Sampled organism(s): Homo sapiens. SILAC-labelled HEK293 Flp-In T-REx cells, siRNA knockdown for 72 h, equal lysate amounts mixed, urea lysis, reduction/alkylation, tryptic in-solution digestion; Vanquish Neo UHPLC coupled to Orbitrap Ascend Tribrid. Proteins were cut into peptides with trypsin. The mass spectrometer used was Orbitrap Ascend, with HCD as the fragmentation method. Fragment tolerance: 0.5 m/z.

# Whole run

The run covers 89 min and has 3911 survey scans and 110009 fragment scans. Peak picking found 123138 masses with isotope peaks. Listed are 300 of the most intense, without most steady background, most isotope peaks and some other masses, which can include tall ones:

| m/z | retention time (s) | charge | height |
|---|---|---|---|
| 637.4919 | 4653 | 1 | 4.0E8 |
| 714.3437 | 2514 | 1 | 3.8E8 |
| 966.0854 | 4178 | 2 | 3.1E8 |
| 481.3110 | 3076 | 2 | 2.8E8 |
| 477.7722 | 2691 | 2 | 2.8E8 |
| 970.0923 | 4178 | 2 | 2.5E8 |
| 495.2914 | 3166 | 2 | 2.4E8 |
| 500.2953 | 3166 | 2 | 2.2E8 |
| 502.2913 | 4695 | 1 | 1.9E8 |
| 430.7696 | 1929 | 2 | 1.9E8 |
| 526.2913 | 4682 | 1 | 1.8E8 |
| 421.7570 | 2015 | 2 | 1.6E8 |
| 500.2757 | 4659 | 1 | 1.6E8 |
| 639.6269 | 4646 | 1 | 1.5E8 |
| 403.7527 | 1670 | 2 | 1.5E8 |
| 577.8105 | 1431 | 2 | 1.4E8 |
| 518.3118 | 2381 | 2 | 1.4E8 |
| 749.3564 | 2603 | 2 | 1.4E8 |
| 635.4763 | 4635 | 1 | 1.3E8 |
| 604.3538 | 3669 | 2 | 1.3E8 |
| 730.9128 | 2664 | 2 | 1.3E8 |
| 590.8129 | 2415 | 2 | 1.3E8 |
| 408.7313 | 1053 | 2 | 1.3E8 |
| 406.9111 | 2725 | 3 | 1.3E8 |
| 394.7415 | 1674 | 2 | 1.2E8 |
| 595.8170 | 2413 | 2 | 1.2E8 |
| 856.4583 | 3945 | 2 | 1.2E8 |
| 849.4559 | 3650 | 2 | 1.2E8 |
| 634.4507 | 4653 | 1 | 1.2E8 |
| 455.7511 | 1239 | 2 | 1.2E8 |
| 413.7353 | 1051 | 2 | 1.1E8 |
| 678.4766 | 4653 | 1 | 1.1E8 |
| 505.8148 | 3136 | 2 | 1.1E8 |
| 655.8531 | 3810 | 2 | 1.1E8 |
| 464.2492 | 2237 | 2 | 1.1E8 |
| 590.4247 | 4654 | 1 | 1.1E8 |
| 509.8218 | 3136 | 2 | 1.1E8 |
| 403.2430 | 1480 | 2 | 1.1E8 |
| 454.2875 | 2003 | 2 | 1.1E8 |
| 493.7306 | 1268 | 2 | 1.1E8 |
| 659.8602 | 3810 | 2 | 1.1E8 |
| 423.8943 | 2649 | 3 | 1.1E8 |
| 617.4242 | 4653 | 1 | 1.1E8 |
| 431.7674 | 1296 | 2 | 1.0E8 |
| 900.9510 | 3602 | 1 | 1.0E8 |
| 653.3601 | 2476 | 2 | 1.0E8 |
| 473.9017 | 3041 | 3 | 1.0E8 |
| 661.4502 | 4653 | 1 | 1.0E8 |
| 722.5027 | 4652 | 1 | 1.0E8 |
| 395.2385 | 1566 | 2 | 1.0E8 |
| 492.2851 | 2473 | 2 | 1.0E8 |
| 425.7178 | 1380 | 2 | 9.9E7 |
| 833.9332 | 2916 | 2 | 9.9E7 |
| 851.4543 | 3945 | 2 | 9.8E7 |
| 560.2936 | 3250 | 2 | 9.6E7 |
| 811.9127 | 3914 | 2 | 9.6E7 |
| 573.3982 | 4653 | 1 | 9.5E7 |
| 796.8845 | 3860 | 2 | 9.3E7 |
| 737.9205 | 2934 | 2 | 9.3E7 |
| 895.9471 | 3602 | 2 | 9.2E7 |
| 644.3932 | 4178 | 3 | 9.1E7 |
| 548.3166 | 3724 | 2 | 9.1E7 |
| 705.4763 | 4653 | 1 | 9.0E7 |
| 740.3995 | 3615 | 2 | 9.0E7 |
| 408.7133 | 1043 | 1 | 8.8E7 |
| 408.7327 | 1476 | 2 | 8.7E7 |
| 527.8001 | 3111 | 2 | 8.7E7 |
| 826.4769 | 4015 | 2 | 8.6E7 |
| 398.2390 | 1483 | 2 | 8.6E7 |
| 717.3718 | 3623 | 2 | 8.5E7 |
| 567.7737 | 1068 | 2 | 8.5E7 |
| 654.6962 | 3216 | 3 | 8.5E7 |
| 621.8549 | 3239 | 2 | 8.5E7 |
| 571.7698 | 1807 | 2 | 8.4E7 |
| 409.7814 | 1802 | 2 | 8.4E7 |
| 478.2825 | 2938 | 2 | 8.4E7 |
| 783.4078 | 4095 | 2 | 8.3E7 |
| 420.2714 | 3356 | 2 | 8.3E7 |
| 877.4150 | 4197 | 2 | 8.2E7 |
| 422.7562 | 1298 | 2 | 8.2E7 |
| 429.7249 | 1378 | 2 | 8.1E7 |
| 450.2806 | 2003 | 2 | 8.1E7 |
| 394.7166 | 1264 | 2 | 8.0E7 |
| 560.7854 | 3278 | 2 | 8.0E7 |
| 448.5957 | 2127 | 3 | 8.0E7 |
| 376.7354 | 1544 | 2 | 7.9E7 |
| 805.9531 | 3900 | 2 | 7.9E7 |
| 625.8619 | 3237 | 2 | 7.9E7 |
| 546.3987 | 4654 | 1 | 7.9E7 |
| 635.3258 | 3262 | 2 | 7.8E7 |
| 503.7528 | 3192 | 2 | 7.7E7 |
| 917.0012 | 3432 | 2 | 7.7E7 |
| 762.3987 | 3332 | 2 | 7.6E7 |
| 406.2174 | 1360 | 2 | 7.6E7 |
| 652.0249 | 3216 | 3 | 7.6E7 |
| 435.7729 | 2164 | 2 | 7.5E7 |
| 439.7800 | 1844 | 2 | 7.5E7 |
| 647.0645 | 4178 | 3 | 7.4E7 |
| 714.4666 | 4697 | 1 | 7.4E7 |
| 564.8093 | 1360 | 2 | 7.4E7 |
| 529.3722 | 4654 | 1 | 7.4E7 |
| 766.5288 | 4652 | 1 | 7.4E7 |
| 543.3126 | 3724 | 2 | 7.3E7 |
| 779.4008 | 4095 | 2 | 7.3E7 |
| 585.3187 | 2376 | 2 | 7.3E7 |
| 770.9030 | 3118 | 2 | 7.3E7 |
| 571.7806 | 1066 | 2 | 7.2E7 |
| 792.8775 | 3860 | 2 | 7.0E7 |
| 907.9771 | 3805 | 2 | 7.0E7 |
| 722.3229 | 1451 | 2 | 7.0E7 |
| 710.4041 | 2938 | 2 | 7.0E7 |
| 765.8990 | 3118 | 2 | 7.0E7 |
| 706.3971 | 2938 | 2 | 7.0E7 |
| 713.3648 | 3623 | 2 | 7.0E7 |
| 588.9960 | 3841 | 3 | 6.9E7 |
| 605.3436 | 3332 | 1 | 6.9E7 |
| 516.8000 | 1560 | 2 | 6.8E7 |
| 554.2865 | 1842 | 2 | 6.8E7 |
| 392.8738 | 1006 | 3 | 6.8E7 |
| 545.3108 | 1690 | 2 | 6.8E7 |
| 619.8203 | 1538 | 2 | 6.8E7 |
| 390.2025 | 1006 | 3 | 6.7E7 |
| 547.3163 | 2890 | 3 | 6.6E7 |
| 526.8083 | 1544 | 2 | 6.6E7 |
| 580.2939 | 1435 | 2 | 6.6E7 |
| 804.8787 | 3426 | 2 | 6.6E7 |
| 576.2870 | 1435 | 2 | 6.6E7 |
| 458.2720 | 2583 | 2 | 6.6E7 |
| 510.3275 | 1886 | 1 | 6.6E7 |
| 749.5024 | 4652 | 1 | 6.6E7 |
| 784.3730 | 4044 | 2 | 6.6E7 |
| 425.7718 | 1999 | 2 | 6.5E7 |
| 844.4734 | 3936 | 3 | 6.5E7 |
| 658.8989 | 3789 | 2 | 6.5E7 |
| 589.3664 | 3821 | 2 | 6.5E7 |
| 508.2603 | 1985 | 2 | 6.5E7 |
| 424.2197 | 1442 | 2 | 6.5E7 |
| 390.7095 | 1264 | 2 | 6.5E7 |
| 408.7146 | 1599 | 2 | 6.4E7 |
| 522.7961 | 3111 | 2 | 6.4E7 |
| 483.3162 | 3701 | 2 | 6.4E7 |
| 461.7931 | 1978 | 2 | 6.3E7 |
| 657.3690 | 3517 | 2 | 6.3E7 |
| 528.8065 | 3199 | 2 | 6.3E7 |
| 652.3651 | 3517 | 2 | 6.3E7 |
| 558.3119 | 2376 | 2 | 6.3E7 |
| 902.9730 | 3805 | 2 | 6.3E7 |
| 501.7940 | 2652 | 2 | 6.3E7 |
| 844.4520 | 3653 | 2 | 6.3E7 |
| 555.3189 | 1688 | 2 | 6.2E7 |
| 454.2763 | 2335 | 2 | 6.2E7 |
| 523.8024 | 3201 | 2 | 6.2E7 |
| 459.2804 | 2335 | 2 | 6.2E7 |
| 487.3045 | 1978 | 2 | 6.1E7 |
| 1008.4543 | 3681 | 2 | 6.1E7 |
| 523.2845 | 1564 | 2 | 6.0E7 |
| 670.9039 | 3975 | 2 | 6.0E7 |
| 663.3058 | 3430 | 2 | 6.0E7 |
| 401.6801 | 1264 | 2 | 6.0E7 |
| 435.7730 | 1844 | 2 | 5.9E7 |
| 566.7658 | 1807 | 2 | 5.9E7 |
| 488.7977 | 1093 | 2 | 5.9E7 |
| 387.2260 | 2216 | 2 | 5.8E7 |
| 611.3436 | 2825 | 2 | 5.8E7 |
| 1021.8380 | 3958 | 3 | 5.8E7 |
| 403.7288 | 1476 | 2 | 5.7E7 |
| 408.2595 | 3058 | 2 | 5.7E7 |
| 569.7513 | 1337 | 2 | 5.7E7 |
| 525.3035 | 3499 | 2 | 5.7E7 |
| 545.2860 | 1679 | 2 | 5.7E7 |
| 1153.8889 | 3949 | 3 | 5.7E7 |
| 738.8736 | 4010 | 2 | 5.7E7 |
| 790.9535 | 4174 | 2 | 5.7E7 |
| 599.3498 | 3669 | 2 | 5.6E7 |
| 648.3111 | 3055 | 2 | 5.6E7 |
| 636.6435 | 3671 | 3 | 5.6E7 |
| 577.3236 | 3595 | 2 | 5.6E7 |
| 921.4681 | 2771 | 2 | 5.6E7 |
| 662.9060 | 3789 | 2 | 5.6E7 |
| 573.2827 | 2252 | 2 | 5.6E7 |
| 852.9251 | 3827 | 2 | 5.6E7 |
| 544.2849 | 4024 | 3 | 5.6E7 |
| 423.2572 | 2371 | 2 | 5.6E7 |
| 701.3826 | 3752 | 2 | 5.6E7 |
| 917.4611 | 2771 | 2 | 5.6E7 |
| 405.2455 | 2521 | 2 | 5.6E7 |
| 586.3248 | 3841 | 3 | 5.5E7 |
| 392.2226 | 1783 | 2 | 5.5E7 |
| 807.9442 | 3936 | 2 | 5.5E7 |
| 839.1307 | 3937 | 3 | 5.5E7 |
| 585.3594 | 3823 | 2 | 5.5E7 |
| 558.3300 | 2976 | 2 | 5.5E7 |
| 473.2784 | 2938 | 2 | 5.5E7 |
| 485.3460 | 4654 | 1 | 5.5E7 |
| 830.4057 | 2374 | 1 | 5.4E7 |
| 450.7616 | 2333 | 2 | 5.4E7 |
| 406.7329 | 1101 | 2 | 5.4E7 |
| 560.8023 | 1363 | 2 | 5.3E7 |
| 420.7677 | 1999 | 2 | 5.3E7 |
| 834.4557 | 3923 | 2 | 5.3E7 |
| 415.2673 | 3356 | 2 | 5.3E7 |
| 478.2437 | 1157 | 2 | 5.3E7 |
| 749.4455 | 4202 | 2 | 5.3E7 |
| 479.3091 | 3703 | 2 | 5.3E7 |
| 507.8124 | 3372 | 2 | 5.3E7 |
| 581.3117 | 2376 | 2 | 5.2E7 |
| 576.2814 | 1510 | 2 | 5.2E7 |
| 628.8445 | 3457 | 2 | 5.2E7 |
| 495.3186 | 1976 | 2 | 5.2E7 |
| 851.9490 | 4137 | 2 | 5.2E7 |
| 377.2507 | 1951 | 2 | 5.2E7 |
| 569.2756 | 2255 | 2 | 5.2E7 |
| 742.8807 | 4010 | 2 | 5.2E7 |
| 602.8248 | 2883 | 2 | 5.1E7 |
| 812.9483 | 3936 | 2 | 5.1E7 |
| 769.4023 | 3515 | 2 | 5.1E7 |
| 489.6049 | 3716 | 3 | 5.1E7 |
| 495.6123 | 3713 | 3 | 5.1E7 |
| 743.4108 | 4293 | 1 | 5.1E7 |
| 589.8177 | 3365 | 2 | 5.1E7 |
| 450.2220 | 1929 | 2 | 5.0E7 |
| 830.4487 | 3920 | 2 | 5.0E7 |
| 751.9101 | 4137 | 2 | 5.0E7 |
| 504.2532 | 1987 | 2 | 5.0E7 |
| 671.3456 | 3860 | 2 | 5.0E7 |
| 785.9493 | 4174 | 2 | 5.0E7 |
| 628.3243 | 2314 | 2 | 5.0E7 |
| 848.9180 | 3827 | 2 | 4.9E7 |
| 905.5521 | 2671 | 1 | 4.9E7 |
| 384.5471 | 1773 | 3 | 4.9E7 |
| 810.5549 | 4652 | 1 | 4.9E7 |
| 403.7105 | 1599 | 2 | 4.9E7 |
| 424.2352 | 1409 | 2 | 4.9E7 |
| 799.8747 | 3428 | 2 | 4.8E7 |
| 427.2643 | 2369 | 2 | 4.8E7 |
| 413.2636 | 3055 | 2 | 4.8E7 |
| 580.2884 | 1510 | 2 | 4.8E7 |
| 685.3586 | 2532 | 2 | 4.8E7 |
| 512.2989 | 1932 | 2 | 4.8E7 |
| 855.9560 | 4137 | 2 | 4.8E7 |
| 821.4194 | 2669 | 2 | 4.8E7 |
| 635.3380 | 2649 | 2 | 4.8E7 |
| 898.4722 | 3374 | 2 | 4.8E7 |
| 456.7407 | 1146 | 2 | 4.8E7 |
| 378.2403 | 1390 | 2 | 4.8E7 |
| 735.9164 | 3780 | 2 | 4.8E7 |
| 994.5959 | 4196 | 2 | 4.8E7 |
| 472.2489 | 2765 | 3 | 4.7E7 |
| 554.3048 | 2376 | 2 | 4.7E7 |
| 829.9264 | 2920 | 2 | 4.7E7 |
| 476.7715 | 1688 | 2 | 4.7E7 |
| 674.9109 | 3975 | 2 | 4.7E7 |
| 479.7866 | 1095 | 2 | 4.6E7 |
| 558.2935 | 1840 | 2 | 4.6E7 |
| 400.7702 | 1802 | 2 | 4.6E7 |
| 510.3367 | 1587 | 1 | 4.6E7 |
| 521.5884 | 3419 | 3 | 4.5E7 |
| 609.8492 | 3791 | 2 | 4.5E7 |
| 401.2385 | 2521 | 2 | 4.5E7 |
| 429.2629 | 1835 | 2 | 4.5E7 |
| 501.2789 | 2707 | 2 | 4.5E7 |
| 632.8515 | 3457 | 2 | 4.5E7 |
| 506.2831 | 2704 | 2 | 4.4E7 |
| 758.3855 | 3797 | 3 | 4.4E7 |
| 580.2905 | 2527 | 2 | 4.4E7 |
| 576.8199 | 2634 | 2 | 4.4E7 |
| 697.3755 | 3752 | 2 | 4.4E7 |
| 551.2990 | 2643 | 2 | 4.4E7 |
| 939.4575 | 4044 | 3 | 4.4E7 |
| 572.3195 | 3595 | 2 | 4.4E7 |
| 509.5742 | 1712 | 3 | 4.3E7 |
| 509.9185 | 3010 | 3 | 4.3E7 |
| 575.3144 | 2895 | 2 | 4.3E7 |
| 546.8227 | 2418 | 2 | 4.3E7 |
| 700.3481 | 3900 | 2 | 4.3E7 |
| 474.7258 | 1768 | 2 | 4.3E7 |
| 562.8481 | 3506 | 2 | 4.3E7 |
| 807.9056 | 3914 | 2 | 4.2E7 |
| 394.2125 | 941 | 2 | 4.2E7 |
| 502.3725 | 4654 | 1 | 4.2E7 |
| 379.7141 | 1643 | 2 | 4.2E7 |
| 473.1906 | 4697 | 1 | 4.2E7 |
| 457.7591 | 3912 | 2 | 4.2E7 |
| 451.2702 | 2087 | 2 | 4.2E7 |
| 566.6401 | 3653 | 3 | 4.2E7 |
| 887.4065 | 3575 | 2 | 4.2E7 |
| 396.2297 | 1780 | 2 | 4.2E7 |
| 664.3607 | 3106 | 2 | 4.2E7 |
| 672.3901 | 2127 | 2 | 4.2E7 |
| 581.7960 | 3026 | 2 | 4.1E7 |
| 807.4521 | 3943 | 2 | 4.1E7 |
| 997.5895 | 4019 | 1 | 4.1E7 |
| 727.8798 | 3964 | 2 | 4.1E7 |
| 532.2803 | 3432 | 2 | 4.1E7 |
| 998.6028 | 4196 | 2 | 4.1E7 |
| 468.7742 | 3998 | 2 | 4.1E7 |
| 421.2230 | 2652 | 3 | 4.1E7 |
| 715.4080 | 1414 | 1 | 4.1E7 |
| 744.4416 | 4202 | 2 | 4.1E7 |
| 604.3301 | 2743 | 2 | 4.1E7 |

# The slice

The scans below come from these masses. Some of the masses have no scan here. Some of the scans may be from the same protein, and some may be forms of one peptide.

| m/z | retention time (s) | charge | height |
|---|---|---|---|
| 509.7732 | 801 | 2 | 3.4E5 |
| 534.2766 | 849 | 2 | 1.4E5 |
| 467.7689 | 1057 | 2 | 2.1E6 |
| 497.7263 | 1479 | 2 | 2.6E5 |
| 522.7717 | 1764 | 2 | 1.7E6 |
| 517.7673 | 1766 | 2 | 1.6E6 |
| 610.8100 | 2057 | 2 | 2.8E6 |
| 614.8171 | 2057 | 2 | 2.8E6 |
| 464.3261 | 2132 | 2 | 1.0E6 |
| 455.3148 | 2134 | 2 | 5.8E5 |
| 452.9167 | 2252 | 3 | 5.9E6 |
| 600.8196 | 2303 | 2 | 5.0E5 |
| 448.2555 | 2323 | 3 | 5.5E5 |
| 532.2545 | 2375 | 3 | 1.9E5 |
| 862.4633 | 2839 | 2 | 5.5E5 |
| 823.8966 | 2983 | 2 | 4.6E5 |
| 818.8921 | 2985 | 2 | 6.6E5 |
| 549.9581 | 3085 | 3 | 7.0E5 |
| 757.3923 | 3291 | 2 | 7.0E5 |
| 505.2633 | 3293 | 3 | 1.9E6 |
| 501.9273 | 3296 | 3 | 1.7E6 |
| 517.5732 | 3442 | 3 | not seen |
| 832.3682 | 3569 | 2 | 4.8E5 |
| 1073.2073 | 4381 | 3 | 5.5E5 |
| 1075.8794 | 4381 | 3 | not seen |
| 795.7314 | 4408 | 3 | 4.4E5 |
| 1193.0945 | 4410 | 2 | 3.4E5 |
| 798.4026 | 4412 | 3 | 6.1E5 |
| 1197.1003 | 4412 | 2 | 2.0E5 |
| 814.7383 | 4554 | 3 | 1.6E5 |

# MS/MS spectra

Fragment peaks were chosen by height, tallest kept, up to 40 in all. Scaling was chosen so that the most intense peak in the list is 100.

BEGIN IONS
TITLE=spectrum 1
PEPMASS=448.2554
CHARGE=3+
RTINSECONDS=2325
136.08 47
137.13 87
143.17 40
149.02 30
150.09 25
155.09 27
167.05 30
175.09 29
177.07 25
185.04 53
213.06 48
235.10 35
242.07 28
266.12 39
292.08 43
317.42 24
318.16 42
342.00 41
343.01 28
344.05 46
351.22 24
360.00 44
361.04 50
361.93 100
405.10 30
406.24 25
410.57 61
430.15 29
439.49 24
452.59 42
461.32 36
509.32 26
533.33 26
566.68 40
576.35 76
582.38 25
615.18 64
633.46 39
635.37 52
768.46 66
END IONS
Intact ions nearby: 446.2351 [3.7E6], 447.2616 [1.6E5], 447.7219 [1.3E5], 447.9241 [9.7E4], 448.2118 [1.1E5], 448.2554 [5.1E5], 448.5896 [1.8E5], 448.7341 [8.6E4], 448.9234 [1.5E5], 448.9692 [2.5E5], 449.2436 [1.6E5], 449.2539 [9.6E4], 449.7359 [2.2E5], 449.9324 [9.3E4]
Matched peaks:
y1: 155.09
y5: 582.38
y7: 768.46
y8^2+: 452.59
y9^2+: 509.32
y10^2+: 566.68
y11^2+: 615.18
b4: 439.49
y1-H2O: 137.13
Candidates, best first: {"LPDLK[+8.0142]DAEAVQK[+8.0142]": "99%"}

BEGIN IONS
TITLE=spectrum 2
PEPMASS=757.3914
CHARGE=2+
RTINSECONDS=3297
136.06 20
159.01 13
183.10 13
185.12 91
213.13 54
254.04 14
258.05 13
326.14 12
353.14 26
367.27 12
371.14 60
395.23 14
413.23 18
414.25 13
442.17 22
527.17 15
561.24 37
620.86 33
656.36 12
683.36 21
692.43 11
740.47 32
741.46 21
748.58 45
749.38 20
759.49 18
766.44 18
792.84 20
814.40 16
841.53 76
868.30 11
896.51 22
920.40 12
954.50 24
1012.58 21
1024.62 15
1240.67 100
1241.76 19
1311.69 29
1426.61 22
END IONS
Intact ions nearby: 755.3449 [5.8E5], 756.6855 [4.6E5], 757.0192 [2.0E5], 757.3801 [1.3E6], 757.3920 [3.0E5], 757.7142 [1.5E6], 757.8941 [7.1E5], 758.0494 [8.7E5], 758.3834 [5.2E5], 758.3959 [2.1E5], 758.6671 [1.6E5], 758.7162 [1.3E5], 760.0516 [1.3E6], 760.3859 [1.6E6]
Matched peaks:
y1: 185.12
y6: 759.49
y7: 896.51
y8: 1024.62
b11-H2O: 1311.69
precursor-H2O^2+: 748.58
Candidates, best first: {"QDFVQHFSQIVR[+10.0083]": "60%"}

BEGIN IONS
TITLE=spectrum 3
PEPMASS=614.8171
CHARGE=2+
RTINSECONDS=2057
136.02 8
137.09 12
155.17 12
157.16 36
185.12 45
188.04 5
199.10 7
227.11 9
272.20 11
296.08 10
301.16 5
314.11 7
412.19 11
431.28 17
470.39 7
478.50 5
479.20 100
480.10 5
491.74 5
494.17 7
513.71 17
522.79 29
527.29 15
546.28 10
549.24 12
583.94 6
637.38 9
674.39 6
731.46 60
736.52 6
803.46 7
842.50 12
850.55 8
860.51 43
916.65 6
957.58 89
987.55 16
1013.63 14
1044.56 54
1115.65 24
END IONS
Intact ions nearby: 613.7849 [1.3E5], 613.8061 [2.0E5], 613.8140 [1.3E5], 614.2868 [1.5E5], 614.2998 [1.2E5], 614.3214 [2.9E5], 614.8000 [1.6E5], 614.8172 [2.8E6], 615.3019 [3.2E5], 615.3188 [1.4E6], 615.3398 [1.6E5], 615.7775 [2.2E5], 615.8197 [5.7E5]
Matched peaks:
y1: 155.17
y3: 431.28
y4: 546.28
y5: 674.39
y6: 731.46
y7: 860.51
y8: 957.58
y8^2+: 479.20
y9: 1044.56
y9^2+: 522.79
y10: 1115.65
b2: 185.12
b3: 272.20
y1-H2O: 137.09
y7-H2O: 842.50
a2: 157.16
a6: 527.29
Imm-Y: 136.02
Candidates, best first: {"IASPEGQDYLK[+8.0142]": "99%"}

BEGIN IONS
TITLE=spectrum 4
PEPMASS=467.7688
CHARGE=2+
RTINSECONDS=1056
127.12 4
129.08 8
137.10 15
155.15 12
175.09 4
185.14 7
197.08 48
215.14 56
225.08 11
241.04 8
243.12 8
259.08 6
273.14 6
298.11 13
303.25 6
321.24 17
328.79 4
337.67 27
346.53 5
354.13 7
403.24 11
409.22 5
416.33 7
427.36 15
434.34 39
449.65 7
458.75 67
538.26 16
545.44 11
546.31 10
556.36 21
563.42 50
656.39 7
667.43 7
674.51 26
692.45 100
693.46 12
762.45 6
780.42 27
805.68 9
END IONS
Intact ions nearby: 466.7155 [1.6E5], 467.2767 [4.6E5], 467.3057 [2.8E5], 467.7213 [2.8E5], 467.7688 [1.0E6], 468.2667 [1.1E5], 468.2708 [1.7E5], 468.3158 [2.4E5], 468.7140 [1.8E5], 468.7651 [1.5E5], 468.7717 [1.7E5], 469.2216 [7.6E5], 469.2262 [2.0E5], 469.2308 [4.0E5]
Matched peaks:
y1: 155.15
y2: 321.24
y3: 434.34
y4: 563.42
y5: 692.45
y6: 805.68
y6^2+: 403.24
b2: 243.12
b6: 780.42
y1-H2O: 137.10
y2-H2O: 303.25
y3-H2O: 416.33
y4-H2O: 545.44
y5-H2O: 674.51
y5-H2O^2+: 337.67
b2-H2O: 225.08
b3-H2O: 354.13
b6-H2O: 762.45
a2: 215.14
precursor-H2O^2+: 458.75
y5 isotope: 693.46
Candidates, best first: {"ELEEIR[+10.0083]K[+8.0142]": "95%", "ELEELR[+10.0083]K[+8.0142]": "5%"}

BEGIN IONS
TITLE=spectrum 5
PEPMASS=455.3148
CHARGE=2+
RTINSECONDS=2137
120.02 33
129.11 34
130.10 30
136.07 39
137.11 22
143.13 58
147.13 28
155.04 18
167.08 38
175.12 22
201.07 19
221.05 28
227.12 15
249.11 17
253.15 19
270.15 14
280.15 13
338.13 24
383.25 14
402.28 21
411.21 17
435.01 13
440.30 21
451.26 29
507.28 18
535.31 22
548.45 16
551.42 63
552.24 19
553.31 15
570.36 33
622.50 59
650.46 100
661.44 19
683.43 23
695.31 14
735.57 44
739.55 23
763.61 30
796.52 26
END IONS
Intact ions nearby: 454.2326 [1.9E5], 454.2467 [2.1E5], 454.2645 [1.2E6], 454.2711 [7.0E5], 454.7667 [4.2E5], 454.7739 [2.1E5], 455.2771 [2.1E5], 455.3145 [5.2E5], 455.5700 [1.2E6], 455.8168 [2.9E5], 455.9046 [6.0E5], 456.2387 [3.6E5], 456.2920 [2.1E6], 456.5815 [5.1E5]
Matched peaks:
y1: 147.13
y7: 796.52
b2: 270.15
b5: 551.42
b6: 650.46
b7: 763.61
y1-H2O: 129.11
b2-NH3: 253.15
b5 isotope: 552.24
Candidates, best first: {"LRPIAVIK": "95%"}

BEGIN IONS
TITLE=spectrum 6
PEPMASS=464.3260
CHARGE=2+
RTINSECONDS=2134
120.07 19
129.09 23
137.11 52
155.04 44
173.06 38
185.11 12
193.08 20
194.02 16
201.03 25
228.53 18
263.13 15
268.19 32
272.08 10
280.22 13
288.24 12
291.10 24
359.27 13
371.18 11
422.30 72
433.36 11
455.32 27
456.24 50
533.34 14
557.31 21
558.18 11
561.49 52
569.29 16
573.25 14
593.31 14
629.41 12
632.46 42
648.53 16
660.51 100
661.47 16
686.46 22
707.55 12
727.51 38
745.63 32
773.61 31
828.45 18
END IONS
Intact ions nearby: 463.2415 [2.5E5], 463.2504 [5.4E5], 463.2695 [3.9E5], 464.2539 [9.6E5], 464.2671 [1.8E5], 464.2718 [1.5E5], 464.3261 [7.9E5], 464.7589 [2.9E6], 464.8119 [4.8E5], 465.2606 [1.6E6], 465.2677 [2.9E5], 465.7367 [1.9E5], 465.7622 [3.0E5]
Matched peaks:
y1: 155.04
y2: 268.19
y6: 648.53
b2: 280.22
b5: 561.49
b6: 660.51
b7: 773.61
y1-H2O: 137.11
b2-NH3: 263.13
b3-H2O: 359.27
precursor-H2O^2+: 455.32
precursor-NH3^2+: 456.24
b6 isotope: 661.47
Candidates, best first: {"LR[+10.0083]PIAVIK[+8.0142]": "99%"}

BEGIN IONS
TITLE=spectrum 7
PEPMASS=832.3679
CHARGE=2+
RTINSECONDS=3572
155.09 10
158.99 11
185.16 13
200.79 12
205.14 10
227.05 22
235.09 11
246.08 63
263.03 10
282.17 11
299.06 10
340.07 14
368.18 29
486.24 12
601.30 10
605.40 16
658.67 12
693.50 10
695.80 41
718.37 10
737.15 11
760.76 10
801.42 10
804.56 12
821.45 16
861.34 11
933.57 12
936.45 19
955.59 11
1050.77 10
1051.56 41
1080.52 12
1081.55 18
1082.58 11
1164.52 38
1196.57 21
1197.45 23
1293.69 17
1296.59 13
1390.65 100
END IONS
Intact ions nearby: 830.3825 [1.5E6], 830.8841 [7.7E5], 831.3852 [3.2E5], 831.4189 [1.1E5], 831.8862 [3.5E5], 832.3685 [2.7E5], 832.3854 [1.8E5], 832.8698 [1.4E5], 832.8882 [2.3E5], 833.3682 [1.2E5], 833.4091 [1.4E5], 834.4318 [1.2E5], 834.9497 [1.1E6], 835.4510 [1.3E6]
Matched peaks:
y1: 185.16
y4: 605.40
y6: 821.45
y7: 936.45
y8: 1051.56
y9: 1164.52
y10: 1293.69
y11: 1390.65
y11^2+: 695.80
a2: 246.08
Candidates, best first: {"C[+57.0215]IPEIDDSEFC[+57.0215]IR[+10.0083]": "99%"}

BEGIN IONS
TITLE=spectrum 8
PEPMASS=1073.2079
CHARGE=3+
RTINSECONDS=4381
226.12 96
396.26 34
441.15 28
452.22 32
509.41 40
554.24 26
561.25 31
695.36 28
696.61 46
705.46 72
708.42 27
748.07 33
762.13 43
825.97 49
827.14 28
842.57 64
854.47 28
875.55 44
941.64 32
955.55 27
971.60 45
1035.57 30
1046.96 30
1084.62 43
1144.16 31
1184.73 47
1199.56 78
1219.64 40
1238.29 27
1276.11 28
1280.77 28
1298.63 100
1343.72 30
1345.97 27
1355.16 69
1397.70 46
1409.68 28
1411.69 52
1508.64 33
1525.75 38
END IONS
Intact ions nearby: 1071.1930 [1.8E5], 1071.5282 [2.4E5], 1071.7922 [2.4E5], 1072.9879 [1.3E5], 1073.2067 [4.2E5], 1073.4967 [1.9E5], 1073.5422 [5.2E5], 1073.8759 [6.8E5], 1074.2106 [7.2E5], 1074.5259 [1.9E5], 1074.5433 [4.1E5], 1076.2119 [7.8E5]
Matched peaks:
y4: 452.22
y6: 695.36
y7: 842.57
y8: 955.55
y9: 1084.62
y10: 1199.56
y11: 1298.63
y12: 1397.70
y13: 1525.75
y22^2+: 1219.64
y23^2+: 1276.11
y25^2+: 1355.16
y26^2+: 1411.69
y26^3+: 941.64
b4: 396.26
b5: 509.41
y11-H2O: 1280.77
Candidates, best first: {"GLPQLGTLGAGNHYAEIQVVDEIFNEYAAK": "90%"}

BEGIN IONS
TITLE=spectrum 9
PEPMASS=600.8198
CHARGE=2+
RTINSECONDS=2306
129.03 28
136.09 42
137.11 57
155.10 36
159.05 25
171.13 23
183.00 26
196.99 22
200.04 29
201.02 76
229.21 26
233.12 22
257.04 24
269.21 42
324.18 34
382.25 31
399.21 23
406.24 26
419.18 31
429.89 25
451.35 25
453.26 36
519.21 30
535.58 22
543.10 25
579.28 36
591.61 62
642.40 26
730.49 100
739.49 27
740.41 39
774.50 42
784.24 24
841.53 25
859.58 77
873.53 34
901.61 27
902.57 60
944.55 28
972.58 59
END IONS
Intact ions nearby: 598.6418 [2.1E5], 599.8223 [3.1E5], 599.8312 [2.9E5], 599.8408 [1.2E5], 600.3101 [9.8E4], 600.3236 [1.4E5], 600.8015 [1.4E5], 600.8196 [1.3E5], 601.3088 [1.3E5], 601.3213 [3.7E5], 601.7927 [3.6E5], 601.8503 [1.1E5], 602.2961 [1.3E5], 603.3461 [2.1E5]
Matched peaks:
y1: 155.10
y3: 269.21
y4: 382.25
y5: 453.26
y7: 730.49
y8: 859.58
y9: 972.58
b2: 229.21
y1-H2O: 137.11
y8-H2O: 841.53
b3-H2O: 324.18
a2: 201.02
precursor-H2O^2+: 591.61
Imm-Y: 136.09
Candidates, best first: {"EVLEYNAIGGK[+8.0142]": "99%"}

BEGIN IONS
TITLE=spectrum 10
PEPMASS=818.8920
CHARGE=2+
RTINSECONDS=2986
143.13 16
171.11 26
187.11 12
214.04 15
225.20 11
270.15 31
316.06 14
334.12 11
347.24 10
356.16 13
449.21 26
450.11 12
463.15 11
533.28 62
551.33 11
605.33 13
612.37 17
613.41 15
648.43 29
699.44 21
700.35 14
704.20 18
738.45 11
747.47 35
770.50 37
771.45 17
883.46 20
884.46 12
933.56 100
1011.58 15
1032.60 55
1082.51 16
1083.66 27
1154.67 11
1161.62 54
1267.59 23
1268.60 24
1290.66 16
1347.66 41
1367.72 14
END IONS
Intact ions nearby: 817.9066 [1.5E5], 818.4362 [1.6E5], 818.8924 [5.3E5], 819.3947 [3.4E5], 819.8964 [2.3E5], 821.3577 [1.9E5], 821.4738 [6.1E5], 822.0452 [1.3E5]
Matched peaks:
y5: 533.28
y6: 648.43
y7: 747.47
y9: 933.56
y10: 1032.60
y11: 1161.62
y12: 1290.66
y13: 1347.66
b2: 143.13
b4: 347.24
b6: 605.33
Candidates, best first: {"AAFGEEVDAVDTGISR": "99%"}

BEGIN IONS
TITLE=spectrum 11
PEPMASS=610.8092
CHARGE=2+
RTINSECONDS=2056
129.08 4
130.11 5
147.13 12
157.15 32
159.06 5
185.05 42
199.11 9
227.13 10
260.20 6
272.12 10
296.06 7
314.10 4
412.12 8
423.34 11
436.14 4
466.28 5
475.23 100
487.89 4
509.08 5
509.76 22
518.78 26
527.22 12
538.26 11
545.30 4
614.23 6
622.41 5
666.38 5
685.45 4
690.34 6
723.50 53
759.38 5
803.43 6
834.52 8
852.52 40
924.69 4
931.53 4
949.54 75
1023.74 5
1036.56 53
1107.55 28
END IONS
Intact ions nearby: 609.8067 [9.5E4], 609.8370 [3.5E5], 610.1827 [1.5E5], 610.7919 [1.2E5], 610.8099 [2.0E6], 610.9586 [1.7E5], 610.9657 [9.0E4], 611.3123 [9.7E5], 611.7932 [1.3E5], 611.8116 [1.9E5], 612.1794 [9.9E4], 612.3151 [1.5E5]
Compared with scan 3, this peptide measures about 8.02 Da lighter. Shared peaks include scan 3's b2 and b3. Shifted by that mass: that scan's y1 to 147.13, y3 to 423.34, y4 to 538.26, y6 to 723.50, y7 to 852.52.
Matched peaks:
y1: 147.13
y2: 260.20
y3: 423.34
y4: 538.26
y6: 723.50
y7: 852.52
y8: 949.54
y8^2+: 475.23
y9: 1036.56
y9^2+: 518.78
y10: 1107.55
b2: 185.05
b3: 272.12
y1-H2O: 129.08
y1-NH3: 130.11
y7-H2O: 834.52
y8-H2O: 931.53
y8-H2O^2+: 466.28
y9-H2O^2+: 509.76
y10-H2O^2+: 545.30
a2: 157.15
a6: 527.22
Candidates, best first: {"IASPEGQDYLK": "99%"}

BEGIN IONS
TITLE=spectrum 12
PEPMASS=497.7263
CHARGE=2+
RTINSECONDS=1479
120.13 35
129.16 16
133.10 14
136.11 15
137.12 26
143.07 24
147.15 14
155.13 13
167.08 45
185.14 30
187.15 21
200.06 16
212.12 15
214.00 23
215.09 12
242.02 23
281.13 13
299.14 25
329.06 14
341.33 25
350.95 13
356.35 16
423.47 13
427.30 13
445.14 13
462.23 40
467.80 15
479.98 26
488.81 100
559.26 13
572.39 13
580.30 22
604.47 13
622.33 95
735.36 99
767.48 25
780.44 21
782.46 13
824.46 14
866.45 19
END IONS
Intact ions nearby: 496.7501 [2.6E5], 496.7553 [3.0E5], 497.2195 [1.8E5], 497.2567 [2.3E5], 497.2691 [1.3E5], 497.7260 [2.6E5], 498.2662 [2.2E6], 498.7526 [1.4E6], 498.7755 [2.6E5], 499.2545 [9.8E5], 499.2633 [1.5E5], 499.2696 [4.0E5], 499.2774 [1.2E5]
Matched peaks:
y1: 185.14
y2: 299.14
y3: 462.23
y4: 622.33
y5: 735.36
y6: 866.45
y1-H2O: 167.08
y2-H2O: 281.13
b2-H2O: 242.02
precursor-H2O^2+: 488.81
Imm-Y: 136.11
Candidates, best first: {"QMLC[+57.0215]YNR[+10.0083]": "99%"}

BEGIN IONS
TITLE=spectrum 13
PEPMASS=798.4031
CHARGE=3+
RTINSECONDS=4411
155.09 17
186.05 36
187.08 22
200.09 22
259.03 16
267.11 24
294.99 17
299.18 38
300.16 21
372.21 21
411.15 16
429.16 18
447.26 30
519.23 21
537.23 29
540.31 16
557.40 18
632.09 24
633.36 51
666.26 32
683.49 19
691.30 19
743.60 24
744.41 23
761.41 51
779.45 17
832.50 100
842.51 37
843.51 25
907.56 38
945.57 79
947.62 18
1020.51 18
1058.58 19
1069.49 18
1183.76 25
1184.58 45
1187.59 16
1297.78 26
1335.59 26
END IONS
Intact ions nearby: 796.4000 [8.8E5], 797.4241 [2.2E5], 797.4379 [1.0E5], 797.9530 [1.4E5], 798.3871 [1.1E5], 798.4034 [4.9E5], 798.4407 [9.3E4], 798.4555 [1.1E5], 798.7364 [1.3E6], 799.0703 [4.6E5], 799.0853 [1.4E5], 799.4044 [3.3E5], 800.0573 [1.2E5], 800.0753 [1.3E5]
Matched peaks:
y1: 155.09
y3: 447.26
y5: 633.36
y6: 761.41
y7: 832.50
y8: 945.57
y9: 1058.58
y10: 1187.59
b2: 294.99
b4: 537.23
b5: 666.26
b6: 779.45
b7: 907.56
b8: 1020.51
b11: 1335.59
y3-H2O: 429.16
b4-H2O: 519.23
a2 or y2-NH3: 267.11
Candidates, best first: {"FFLEEIQLGEELLAQGEYEK[+8.0142]": "99%"}

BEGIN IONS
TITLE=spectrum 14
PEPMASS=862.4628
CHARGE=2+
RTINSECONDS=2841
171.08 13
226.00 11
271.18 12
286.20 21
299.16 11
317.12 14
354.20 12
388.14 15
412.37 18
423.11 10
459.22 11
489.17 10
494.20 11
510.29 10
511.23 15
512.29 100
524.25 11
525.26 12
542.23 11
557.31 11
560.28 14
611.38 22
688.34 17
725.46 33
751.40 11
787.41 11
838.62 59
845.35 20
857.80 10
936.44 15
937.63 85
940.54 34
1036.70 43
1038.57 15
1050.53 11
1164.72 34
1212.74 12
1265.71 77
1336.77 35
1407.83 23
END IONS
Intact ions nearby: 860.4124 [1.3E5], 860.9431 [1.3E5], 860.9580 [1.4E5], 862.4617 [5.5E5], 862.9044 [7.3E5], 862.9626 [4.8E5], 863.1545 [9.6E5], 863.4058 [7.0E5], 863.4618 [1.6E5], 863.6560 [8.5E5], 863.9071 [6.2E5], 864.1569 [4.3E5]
Matched peaks:
y2: 286.20
y4: 512.29
y5: 611.38
y6: 725.46
y7: 838.62
y8: 937.63
y9: 1036.70
y10: 1164.72
y11: 1265.71
y12: 1336.77
y13: 1407.83
b3: 317.12
b4: 388.14
b5: 459.22
b6: 560.28
b7: 688.34
b8: 787.41
b12: 1212.74
y4-H2O: 494.20
b2-H2O: 171.08
b3-H2O: 299.16
b6-H2O: 542.23
Candidates, best first: {"STQAATQVVLNVPETR[+10.0083]": "99%"}

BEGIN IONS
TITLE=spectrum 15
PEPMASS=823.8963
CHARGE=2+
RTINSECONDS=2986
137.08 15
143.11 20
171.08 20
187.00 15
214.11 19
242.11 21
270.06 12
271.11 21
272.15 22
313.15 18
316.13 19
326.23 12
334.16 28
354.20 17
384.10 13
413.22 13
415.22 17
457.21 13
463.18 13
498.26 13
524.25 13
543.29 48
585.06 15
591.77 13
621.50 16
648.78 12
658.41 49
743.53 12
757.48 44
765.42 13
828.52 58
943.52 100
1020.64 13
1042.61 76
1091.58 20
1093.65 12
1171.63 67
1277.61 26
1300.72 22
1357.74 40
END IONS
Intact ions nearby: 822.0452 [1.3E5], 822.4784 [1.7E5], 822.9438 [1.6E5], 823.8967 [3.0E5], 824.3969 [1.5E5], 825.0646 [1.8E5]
Against scan 10, this peptide measures about 10.01 Da heavier. Recurring here: that scan's b2. Moved by the same mass: scan 10's y5 to 543.29, y6 to 658.41, y7 to 757.48, y9 to 943.52, y10 to 1042.61.
Matched peaks:
y5: 543.29
y6: 658.41
y7: 757.48
y8: 828.52
y9: 943.52
y10: 1042.61
y11: 1171.63
y12: 1300.72
y13: 1357.74
b2: 143.11
y2 or b3-H2O: 272.15
Candidates, best first: {"AAFGEEVDAVDTGISR[+10.0083]": "99%"}

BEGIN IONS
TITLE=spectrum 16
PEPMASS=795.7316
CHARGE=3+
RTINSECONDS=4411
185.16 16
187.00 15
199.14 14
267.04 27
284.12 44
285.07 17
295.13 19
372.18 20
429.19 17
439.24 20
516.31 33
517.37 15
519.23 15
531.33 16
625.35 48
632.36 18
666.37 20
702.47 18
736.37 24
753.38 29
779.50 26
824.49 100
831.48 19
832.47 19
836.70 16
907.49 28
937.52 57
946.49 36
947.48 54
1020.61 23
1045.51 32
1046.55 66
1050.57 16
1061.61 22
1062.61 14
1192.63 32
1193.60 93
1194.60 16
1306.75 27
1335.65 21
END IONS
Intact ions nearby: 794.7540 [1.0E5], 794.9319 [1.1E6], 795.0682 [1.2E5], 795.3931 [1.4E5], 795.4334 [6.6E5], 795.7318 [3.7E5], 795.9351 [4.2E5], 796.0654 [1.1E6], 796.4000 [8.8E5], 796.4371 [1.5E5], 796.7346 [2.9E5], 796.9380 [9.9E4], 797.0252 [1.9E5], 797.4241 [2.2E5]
Compared with scan 13, the neutral mass is about 8.01 Da lighter. The peaks in common include scan 13's b2, b5, b6, b7, b8 and b11. Moved by the same mass: scan 13's y3 to 439.24, y5 to 625.35, y6 to 753.38, y7 to 824.49, y8 to 937.52.
Matched peaks:
y3: 439.24
y5: 625.35
y6: 753.38
y7: 824.49
y8: 937.52
y9: 1050.57
b2: 295.13
b5: 666.37
b6: 779.50
b7: 907.49
b8: 1020.61
b11: 1335.65
y6-NH3: 736.37
b4-H2O: 519.23
Candidates, best first: {"FFLEEIQLGEELLAQGEYEK": "99%"}

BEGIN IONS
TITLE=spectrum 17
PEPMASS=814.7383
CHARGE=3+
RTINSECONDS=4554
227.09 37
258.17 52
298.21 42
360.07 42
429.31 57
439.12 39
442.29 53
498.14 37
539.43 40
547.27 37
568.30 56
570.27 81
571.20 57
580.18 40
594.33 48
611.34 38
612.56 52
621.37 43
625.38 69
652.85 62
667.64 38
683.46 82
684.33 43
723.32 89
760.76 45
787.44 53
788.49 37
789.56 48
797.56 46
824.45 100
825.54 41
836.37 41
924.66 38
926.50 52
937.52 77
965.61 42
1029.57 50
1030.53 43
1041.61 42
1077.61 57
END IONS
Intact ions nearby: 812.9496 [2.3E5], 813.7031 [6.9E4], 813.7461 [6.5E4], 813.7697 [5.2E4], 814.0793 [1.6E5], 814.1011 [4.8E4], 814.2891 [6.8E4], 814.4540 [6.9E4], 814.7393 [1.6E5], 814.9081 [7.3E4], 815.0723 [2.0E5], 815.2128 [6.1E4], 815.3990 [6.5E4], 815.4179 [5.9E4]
Matched peaks:
y3: 439.12
y4: 568.30
y5: 625.38
y7: 824.45
y8: 937.52
y12^2+: 683.46
b4: 594.33
b5: 723.32
b6: 836.37
b8: 1077.61
y7 isotope: 825.54
Candidates, best first: {"[+57.0215]-FFLEEIQLGEELLAQGEYEK": "40%"}

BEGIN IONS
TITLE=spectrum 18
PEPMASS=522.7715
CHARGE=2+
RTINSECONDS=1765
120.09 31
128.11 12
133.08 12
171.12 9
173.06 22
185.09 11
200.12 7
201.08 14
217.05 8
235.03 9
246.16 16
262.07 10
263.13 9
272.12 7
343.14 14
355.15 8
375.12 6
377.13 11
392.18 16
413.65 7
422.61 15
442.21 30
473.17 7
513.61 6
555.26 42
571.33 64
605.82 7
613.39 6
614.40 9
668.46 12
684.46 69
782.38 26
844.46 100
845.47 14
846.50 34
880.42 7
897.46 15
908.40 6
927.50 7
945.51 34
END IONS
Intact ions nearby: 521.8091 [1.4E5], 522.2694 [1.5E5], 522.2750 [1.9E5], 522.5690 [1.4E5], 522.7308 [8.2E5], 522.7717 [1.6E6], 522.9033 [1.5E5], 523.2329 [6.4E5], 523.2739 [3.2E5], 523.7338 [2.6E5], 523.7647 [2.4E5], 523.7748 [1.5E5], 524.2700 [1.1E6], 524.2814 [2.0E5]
Matched peaks:
y1: 185.09
y3: 355.15
y4: 442.21
y5: 571.33
y6: 684.46
y7: 844.46
y7^2+: 422.61
y8: 945.51
y8^2+: 473.17
b2: 201.08
y7-H2O^2+: 413.65
y8-H2O: 927.50
b3-H2O: 343.14
a2: 173.06
y7 isotope: 845.47
Candidates, best first: {"VTC[+57.0215]LESGLR[+10.0083]": "99%"}

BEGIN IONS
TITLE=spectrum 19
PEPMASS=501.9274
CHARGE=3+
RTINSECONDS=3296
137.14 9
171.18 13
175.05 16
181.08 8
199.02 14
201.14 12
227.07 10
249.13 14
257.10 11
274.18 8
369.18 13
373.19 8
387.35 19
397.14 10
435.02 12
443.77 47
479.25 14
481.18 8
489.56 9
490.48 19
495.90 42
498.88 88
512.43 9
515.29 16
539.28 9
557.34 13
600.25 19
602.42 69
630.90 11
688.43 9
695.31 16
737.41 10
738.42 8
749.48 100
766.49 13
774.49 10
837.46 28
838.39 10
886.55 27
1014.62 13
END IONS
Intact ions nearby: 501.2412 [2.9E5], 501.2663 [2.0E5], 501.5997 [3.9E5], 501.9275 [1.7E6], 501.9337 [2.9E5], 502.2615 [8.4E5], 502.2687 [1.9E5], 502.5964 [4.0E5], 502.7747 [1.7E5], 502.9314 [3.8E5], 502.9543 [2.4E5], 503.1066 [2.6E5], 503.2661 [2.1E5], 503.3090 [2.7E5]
Matched peaks:
y1: 175.05
y2: 274.18
y3: 387.35
y4: 515.29
y5: 602.42
y6: 749.48
y7: 886.55
y7^2+: 443.77
y8: 1014.62
y9^2+: 557.34
y10^2+: 630.90
y11^2+: 688.43
y8-H2O^2+: 498.88
b2-NH3: 227.07
b3-H2O: 373.19
b5-H2O: 600.25
b6-H2O: 737.41
Candidates, best first: {"QDFVQHFSQIVR": "99%"}

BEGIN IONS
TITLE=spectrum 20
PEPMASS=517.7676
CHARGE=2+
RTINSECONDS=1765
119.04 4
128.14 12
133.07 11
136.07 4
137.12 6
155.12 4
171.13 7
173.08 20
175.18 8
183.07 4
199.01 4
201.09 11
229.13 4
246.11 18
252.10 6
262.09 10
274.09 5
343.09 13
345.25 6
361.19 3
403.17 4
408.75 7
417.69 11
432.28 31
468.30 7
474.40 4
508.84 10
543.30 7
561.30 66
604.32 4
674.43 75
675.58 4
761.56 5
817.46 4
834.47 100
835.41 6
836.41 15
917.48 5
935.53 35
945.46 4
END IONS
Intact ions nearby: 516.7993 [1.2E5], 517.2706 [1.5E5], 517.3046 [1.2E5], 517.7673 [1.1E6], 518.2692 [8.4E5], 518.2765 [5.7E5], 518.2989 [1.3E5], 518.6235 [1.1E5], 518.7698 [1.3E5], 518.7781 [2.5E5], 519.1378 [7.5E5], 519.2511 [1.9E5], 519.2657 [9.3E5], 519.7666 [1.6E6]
Relative to scan 18, this peptide measures about 10.01 Da lighter. Shared peaks include scan 18's b2. Moved by the same mass: that scan's y1 to 175.18, y3 to 345.25, y4 to 432.28, y5 to 561.30, y6 to 674.43.
Matched peaks:
y1: 175.18
y3: 345.25
y4: 432.28
y5: 561.30
y6: 674.43
y7: 834.47
y7^2+: 417.69
y8: 935.53
y8^2+: 468.30
b2: 201.09
b3: 361.19
b4: 474.40
y5-H2O: 543.30
y7-NH3: 817.46
y7-H2O^2+: 408.75
y8-H2O: 917.48
b2-H2O: 183.07
b3-H2O: 343.09
a2: 173.08
precursor-H2O^2+: 508.84
y6 isotope: 675.58
y7 isotope: 835.41
Candidates, best first: {"VTC[+57.0215]LESGLR": "99%"}

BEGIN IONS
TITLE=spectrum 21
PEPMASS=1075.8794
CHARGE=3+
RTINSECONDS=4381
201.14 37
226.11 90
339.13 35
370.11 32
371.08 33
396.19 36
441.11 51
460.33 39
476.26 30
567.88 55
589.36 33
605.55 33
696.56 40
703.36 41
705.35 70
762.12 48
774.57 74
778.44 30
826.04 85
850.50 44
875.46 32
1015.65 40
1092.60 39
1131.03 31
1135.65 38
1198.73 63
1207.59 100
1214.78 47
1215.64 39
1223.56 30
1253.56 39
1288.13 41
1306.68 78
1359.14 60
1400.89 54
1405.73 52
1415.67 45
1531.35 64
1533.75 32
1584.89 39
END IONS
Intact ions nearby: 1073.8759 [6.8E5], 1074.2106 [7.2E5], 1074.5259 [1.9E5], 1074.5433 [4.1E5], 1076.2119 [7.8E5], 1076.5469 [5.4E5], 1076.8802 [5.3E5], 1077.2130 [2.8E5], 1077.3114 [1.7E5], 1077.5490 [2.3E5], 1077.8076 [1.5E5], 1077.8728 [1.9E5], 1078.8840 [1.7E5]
Relative to scan 8, the neutral mass is about 8.01 Da heavier. The peaks in common include that scan's b4. Shifted by that mass: that scan's y4 to 460.33, y6 to 703.36, y7 to 850.50, y9 to 1092.60, y10 to 1207.59.
Matched peaks:
y2: 226.11
y4: 460.33
y5: 589.36
y6: 703.36
y7: 850.50
y9: 1092.60
y10: 1207.59
y11: 1306.68
y12: 1405.73
y13: 1533.75
y19^2+: 1131.03
y22^2+: 1223.56
y25^2+: 1359.14
y26^2+: 1415.67
y29^2+: 1584.89
b4: 396.19
Candidates, best first: {"GLPQLGTLGAGNHYAEIQVVDEIFNEYAAK[+8.0142]": "99%"}

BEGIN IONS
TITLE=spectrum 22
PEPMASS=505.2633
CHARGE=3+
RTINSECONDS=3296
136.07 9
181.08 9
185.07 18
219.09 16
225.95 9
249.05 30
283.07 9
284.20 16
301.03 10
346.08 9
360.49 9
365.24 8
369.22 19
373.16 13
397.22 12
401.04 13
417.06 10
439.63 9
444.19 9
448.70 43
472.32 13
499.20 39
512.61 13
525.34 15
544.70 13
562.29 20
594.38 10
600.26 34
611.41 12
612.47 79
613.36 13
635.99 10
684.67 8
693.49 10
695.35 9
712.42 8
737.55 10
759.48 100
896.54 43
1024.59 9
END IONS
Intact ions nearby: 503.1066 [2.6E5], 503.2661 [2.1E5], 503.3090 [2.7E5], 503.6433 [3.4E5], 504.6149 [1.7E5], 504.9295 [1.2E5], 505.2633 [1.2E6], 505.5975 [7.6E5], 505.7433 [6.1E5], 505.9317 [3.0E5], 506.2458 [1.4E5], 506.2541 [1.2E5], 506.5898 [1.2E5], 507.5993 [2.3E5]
Against scan 19, the neutral mass is about 10.01 Da heavier. Moved by the same mass: scan 19's y1 to 185.07, y2 to 284.20, y3 to 397.22, y4 to 525.34, y5 to 612.47.
Matched peaks:
y1: 185.07
y2: 284.20
y3: 397.22
y4: 525.34
y5: 612.47
y6: 759.48
y7: 896.54
y7^2+: 448.70
y8: 1024.59
y9^2+: 562.29
y10^2+: 635.99
y11^2+: 693.49
y5-H2O: 594.38
b3-H2O: 373.16
b5-H2O: 600.26
b6-H2O^2+ or y9-H2O^3+: 369.22
precursor-H2O^3+: 499.20
y5 isotope: 613.36
Candidates, best first: {"QDFVQHFSQIVR[+10.0083]": "99%"}

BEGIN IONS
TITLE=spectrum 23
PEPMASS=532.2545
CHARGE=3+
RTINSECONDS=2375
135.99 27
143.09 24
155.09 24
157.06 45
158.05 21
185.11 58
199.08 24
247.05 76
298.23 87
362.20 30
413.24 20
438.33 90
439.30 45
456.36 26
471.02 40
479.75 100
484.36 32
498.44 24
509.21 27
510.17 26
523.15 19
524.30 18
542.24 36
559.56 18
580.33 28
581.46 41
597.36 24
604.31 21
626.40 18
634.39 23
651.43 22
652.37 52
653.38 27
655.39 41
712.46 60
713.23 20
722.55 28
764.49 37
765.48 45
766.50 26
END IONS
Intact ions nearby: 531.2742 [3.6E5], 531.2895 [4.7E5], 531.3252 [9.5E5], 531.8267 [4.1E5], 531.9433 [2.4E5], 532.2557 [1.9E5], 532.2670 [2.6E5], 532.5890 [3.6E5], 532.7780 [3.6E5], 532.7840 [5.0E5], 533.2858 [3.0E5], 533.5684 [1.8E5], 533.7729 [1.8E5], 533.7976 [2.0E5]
Matched peaks:
y1: 185.11
y2: 298.23
y3: 413.24
y4: 542.24
y5: 655.39
b9^2+: 471.02
b6-H2O: 604.31
y9^2+ or a5: 523.15
Candidates, best first: {"EQHGVAASC[+57.0215]LEDLR[+10.0083]": "90%"}

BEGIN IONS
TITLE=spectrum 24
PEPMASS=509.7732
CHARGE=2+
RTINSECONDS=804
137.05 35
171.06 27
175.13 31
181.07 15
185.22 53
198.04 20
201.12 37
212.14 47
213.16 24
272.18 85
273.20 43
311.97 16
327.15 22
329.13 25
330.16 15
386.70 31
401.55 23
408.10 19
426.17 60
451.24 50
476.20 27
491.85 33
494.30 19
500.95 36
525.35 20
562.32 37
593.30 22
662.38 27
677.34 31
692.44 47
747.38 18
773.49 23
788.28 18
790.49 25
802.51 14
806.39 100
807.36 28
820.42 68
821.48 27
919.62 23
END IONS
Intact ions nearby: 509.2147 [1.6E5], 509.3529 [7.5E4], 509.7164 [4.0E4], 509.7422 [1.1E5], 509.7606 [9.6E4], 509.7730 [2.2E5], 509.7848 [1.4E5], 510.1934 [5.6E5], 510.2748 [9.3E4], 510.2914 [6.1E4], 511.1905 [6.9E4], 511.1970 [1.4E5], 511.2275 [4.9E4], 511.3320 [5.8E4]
Matched peaks:
y2: 212.14
y3: 327.15
y4: 426.17
y5: 525.35
y6: 662.38
y7: 790.49
y8: 919.62
b4: 494.30
b5: 593.30
b6: 692.44
y1-H2O: 137.05
y7-NH3: 773.49
b4-H2O: 476.20
a2: 201.12
a3: 329.13
precursor-H2O^2+: 500.95
Candidates, best first: {"VEQHVVDGK[+8.0142]": "99%"}

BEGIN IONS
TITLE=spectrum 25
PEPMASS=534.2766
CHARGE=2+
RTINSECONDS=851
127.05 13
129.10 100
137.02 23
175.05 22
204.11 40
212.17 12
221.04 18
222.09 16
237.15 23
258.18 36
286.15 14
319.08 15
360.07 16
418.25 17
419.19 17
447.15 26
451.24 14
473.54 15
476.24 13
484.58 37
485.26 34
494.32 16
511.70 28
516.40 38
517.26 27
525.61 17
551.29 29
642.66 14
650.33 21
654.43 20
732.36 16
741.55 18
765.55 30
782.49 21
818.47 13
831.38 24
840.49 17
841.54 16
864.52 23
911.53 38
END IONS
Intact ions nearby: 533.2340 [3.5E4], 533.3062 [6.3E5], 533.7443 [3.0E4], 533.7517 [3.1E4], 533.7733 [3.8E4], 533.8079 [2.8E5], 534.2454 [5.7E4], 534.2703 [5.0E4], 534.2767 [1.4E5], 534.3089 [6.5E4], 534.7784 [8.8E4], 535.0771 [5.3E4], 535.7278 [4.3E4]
Matched peaks:
y2: 204.11
y3: 319.08
y4: 418.25
y6: 654.43
y7: 782.49
y8: 911.53
b2: 286.15
b4: 551.29
b5: 650.33
b7: 864.52
b6-NH3: 732.36
a1: 129.10
a2: 258.18
Candidates, best first: {"[+57.0215]-VEQHVVDGK": "55%", "VE[+57.0215]QHVVDGK": "10%"}

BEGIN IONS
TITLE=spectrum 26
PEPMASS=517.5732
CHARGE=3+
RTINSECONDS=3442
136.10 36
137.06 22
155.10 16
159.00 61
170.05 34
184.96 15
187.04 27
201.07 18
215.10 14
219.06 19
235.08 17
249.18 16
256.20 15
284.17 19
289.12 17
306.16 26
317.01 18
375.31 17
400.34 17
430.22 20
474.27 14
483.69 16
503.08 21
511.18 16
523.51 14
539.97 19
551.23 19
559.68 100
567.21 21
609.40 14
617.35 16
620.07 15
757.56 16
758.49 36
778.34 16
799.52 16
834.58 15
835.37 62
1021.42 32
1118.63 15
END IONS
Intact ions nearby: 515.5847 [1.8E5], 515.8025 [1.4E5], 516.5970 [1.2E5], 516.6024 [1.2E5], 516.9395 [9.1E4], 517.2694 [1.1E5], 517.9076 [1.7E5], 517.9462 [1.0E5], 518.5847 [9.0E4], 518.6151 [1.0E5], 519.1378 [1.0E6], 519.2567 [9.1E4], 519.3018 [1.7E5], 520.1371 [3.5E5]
Matched peaks:
y1: 155.10
y3: 430.22
y4: 567.21
y4^2+: 284.17
y6: 778.34
y7: 835.37
y8: 1021.42
y8^2+: 511.18
y9: 1118.63
y9^2+: 559.68
y10^2+: 609.40
b8-H2O^2+: 483.69
a2: 306.16
Imm-W: 159.00
Candidates, best first: {"WFVPWGPNHC[+57.0215]DK[+8.0142]": "99%"}

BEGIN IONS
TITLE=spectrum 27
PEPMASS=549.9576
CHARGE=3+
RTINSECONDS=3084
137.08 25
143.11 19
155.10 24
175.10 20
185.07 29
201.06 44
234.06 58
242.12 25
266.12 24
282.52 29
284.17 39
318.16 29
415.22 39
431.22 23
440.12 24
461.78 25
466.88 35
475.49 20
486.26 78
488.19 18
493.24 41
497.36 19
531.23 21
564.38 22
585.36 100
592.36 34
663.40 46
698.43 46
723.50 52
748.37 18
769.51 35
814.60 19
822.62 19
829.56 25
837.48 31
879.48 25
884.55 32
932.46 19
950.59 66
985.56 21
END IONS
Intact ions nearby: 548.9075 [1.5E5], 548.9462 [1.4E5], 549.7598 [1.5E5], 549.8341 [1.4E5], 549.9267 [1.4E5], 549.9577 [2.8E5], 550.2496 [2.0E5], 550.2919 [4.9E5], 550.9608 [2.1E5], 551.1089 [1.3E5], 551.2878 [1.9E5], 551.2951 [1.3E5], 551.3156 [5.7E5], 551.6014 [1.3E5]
Matched peaks:
y1: 155.10
y2: 284.17
y3: 415.22
y4: 486.26
y5: 585.36
y6: 698.43
y7: 769.51
y8: 884.55
y9: 985.56
y15^3+: 531.23
b6: 592.36
b7: 663.40
b9: 879.48
b9^2+: 440.12
b10: 950.59
y1-H2O: 137.08
y2-H2O: 266.12
b9-H2O^2+: 431.22
b10-H2O: 932.46
b10-H2O^2+: 466.88
a2: 143.11
a6: 564.38
b5 or y9^2+: 493.24
Candidates, best first: {"GLGHQVATDALVAMEK[+8.0142]": "99%"}

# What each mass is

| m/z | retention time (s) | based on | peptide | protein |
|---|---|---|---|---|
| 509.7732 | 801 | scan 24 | VEQHVVDGK[+8.0142] | RTCB |
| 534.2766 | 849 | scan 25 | [+57.0215]-VEQHVVDGK (uncertain) | RTCB, if the peptide is right |
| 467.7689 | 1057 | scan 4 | ELEEIR[+10.0083]K[+8.0142] | UBE2L3 (or a close relative) |
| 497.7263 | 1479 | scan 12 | QMLC[+57.0215]YNR[+10.0083] | PMPCB |
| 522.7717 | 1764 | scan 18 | VTC[+57.0215]LESGLR[+10.0083] | PMPCB |
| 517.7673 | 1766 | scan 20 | VTC[+57.0215]LESGLR | PMPCB |
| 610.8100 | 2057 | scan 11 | IASPEGQDYLK | RTCB |
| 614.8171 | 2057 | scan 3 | IASPEGQDYLK[+8.0142] | RTCB |
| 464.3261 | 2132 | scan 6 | LR[+10.0083]PIAVIK[+8.0142] | RTCB |
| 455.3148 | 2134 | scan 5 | LRPIAVIK | RTCB |
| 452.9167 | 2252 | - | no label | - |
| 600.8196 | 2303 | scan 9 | EVLEYNAIGGK[+8.0142] | FDPS |
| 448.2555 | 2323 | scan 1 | LPDLK[+8.0142]DAEAVQK[+8.0142] | TOMM20 |
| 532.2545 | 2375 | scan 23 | EQHGVAASC[+57.0215]LEDLR[+10.0083] | DFFA |
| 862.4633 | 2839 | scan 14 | STQAATQVVLNVPETR[+10.0083] | PMPCB |
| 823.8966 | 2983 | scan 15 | AAFGEEVDAVDTGISR[+10.0083] | DFFA |
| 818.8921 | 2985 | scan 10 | AAFGEEVDAVDTGISR | DFFA |
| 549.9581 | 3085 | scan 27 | GLGHQVATDALVAMEK[+8.0142] | RTCB |
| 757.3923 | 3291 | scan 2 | QDFVQHFSQIVR[+10.0083] (uncertain) | FDPS, if the peptide is right |
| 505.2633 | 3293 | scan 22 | QDFVQHFSQIVR[+10.0083] | FDPS |
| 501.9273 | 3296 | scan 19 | QDFVQHFSQIVR | FDPS |
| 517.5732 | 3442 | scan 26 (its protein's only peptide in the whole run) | WFVPWGPNHC[+57.0215]DK[+8.0142] | WLS (rests on one peptide) |
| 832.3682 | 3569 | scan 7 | C[+57.0215]IPEIDDSEFC[+57.0215]IR[+10.0083] | PSMG2 |
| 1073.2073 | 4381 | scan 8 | GLPQLGTLGAGNHYAEIQVVDEIFNEYAAK | RTCB |
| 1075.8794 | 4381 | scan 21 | GLPQLGTLGAGNHYAEIQVVDEIFNEYAAK[+8.0142] | RTCB |
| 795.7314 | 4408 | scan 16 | FFLEEIQLGEELLAQGEYEK | TOMM20 |
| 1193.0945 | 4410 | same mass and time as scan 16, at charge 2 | FFLEEIQLGEELLAQGEYEK | TOMM20 |
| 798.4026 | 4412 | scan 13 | FFLEEIQLGEELLAQGEYEK[+8.0142] | TOMM20 |
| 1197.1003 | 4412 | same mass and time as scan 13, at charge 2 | FFLEEIQLGEELLAQGEYEK[+8.0142] | TOMM20 |
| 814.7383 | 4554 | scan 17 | [+57.0215]-FFLEEIQLGEELLAQGEYEK (only a guess) | TOMM20, if the peptide is right |

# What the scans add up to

- Scans 1, 13 and 16: 2 peptides of Mitochondrial import receptor subunit TOM20 homolog (TOMM20, Q15388). These scans cover residues 57-88 of its 145 residues. Scan 17 may belong here too.
- Scans 3, 5, 6, 8, 11, 21, 24 and 27: 5 peptides of RNA-splicing ligase RtcB homolog (RTCB, Q9Y3I0). These scans cover residues 215-244, 264-279, 298-308, 358-366 and 497-504 of its 505 residues. Scan 25 may belong here too.
- Scans 9, 19 and 22: 2 peptides of Farnesyl pyrophosphate synthase (FDPS, P14324). These scans cover residues 81-92 and 113-123 of its 419 residues. Scan 2 may belong here too.
- Scans 10, 15 and 23: 2 peptides of DNA fragmentation factor subunit alpha (DFFA, O00273). These scans cover residues 30-43 and 214-229 of its 331 residues.
- Scans 12, 14, 18 and 20: 3 peptides of Mitochondrial-processing peptidase subunit beta (PMPCB, O75439). These scans cover residues 44-68 and 425-431 of its 489 residues.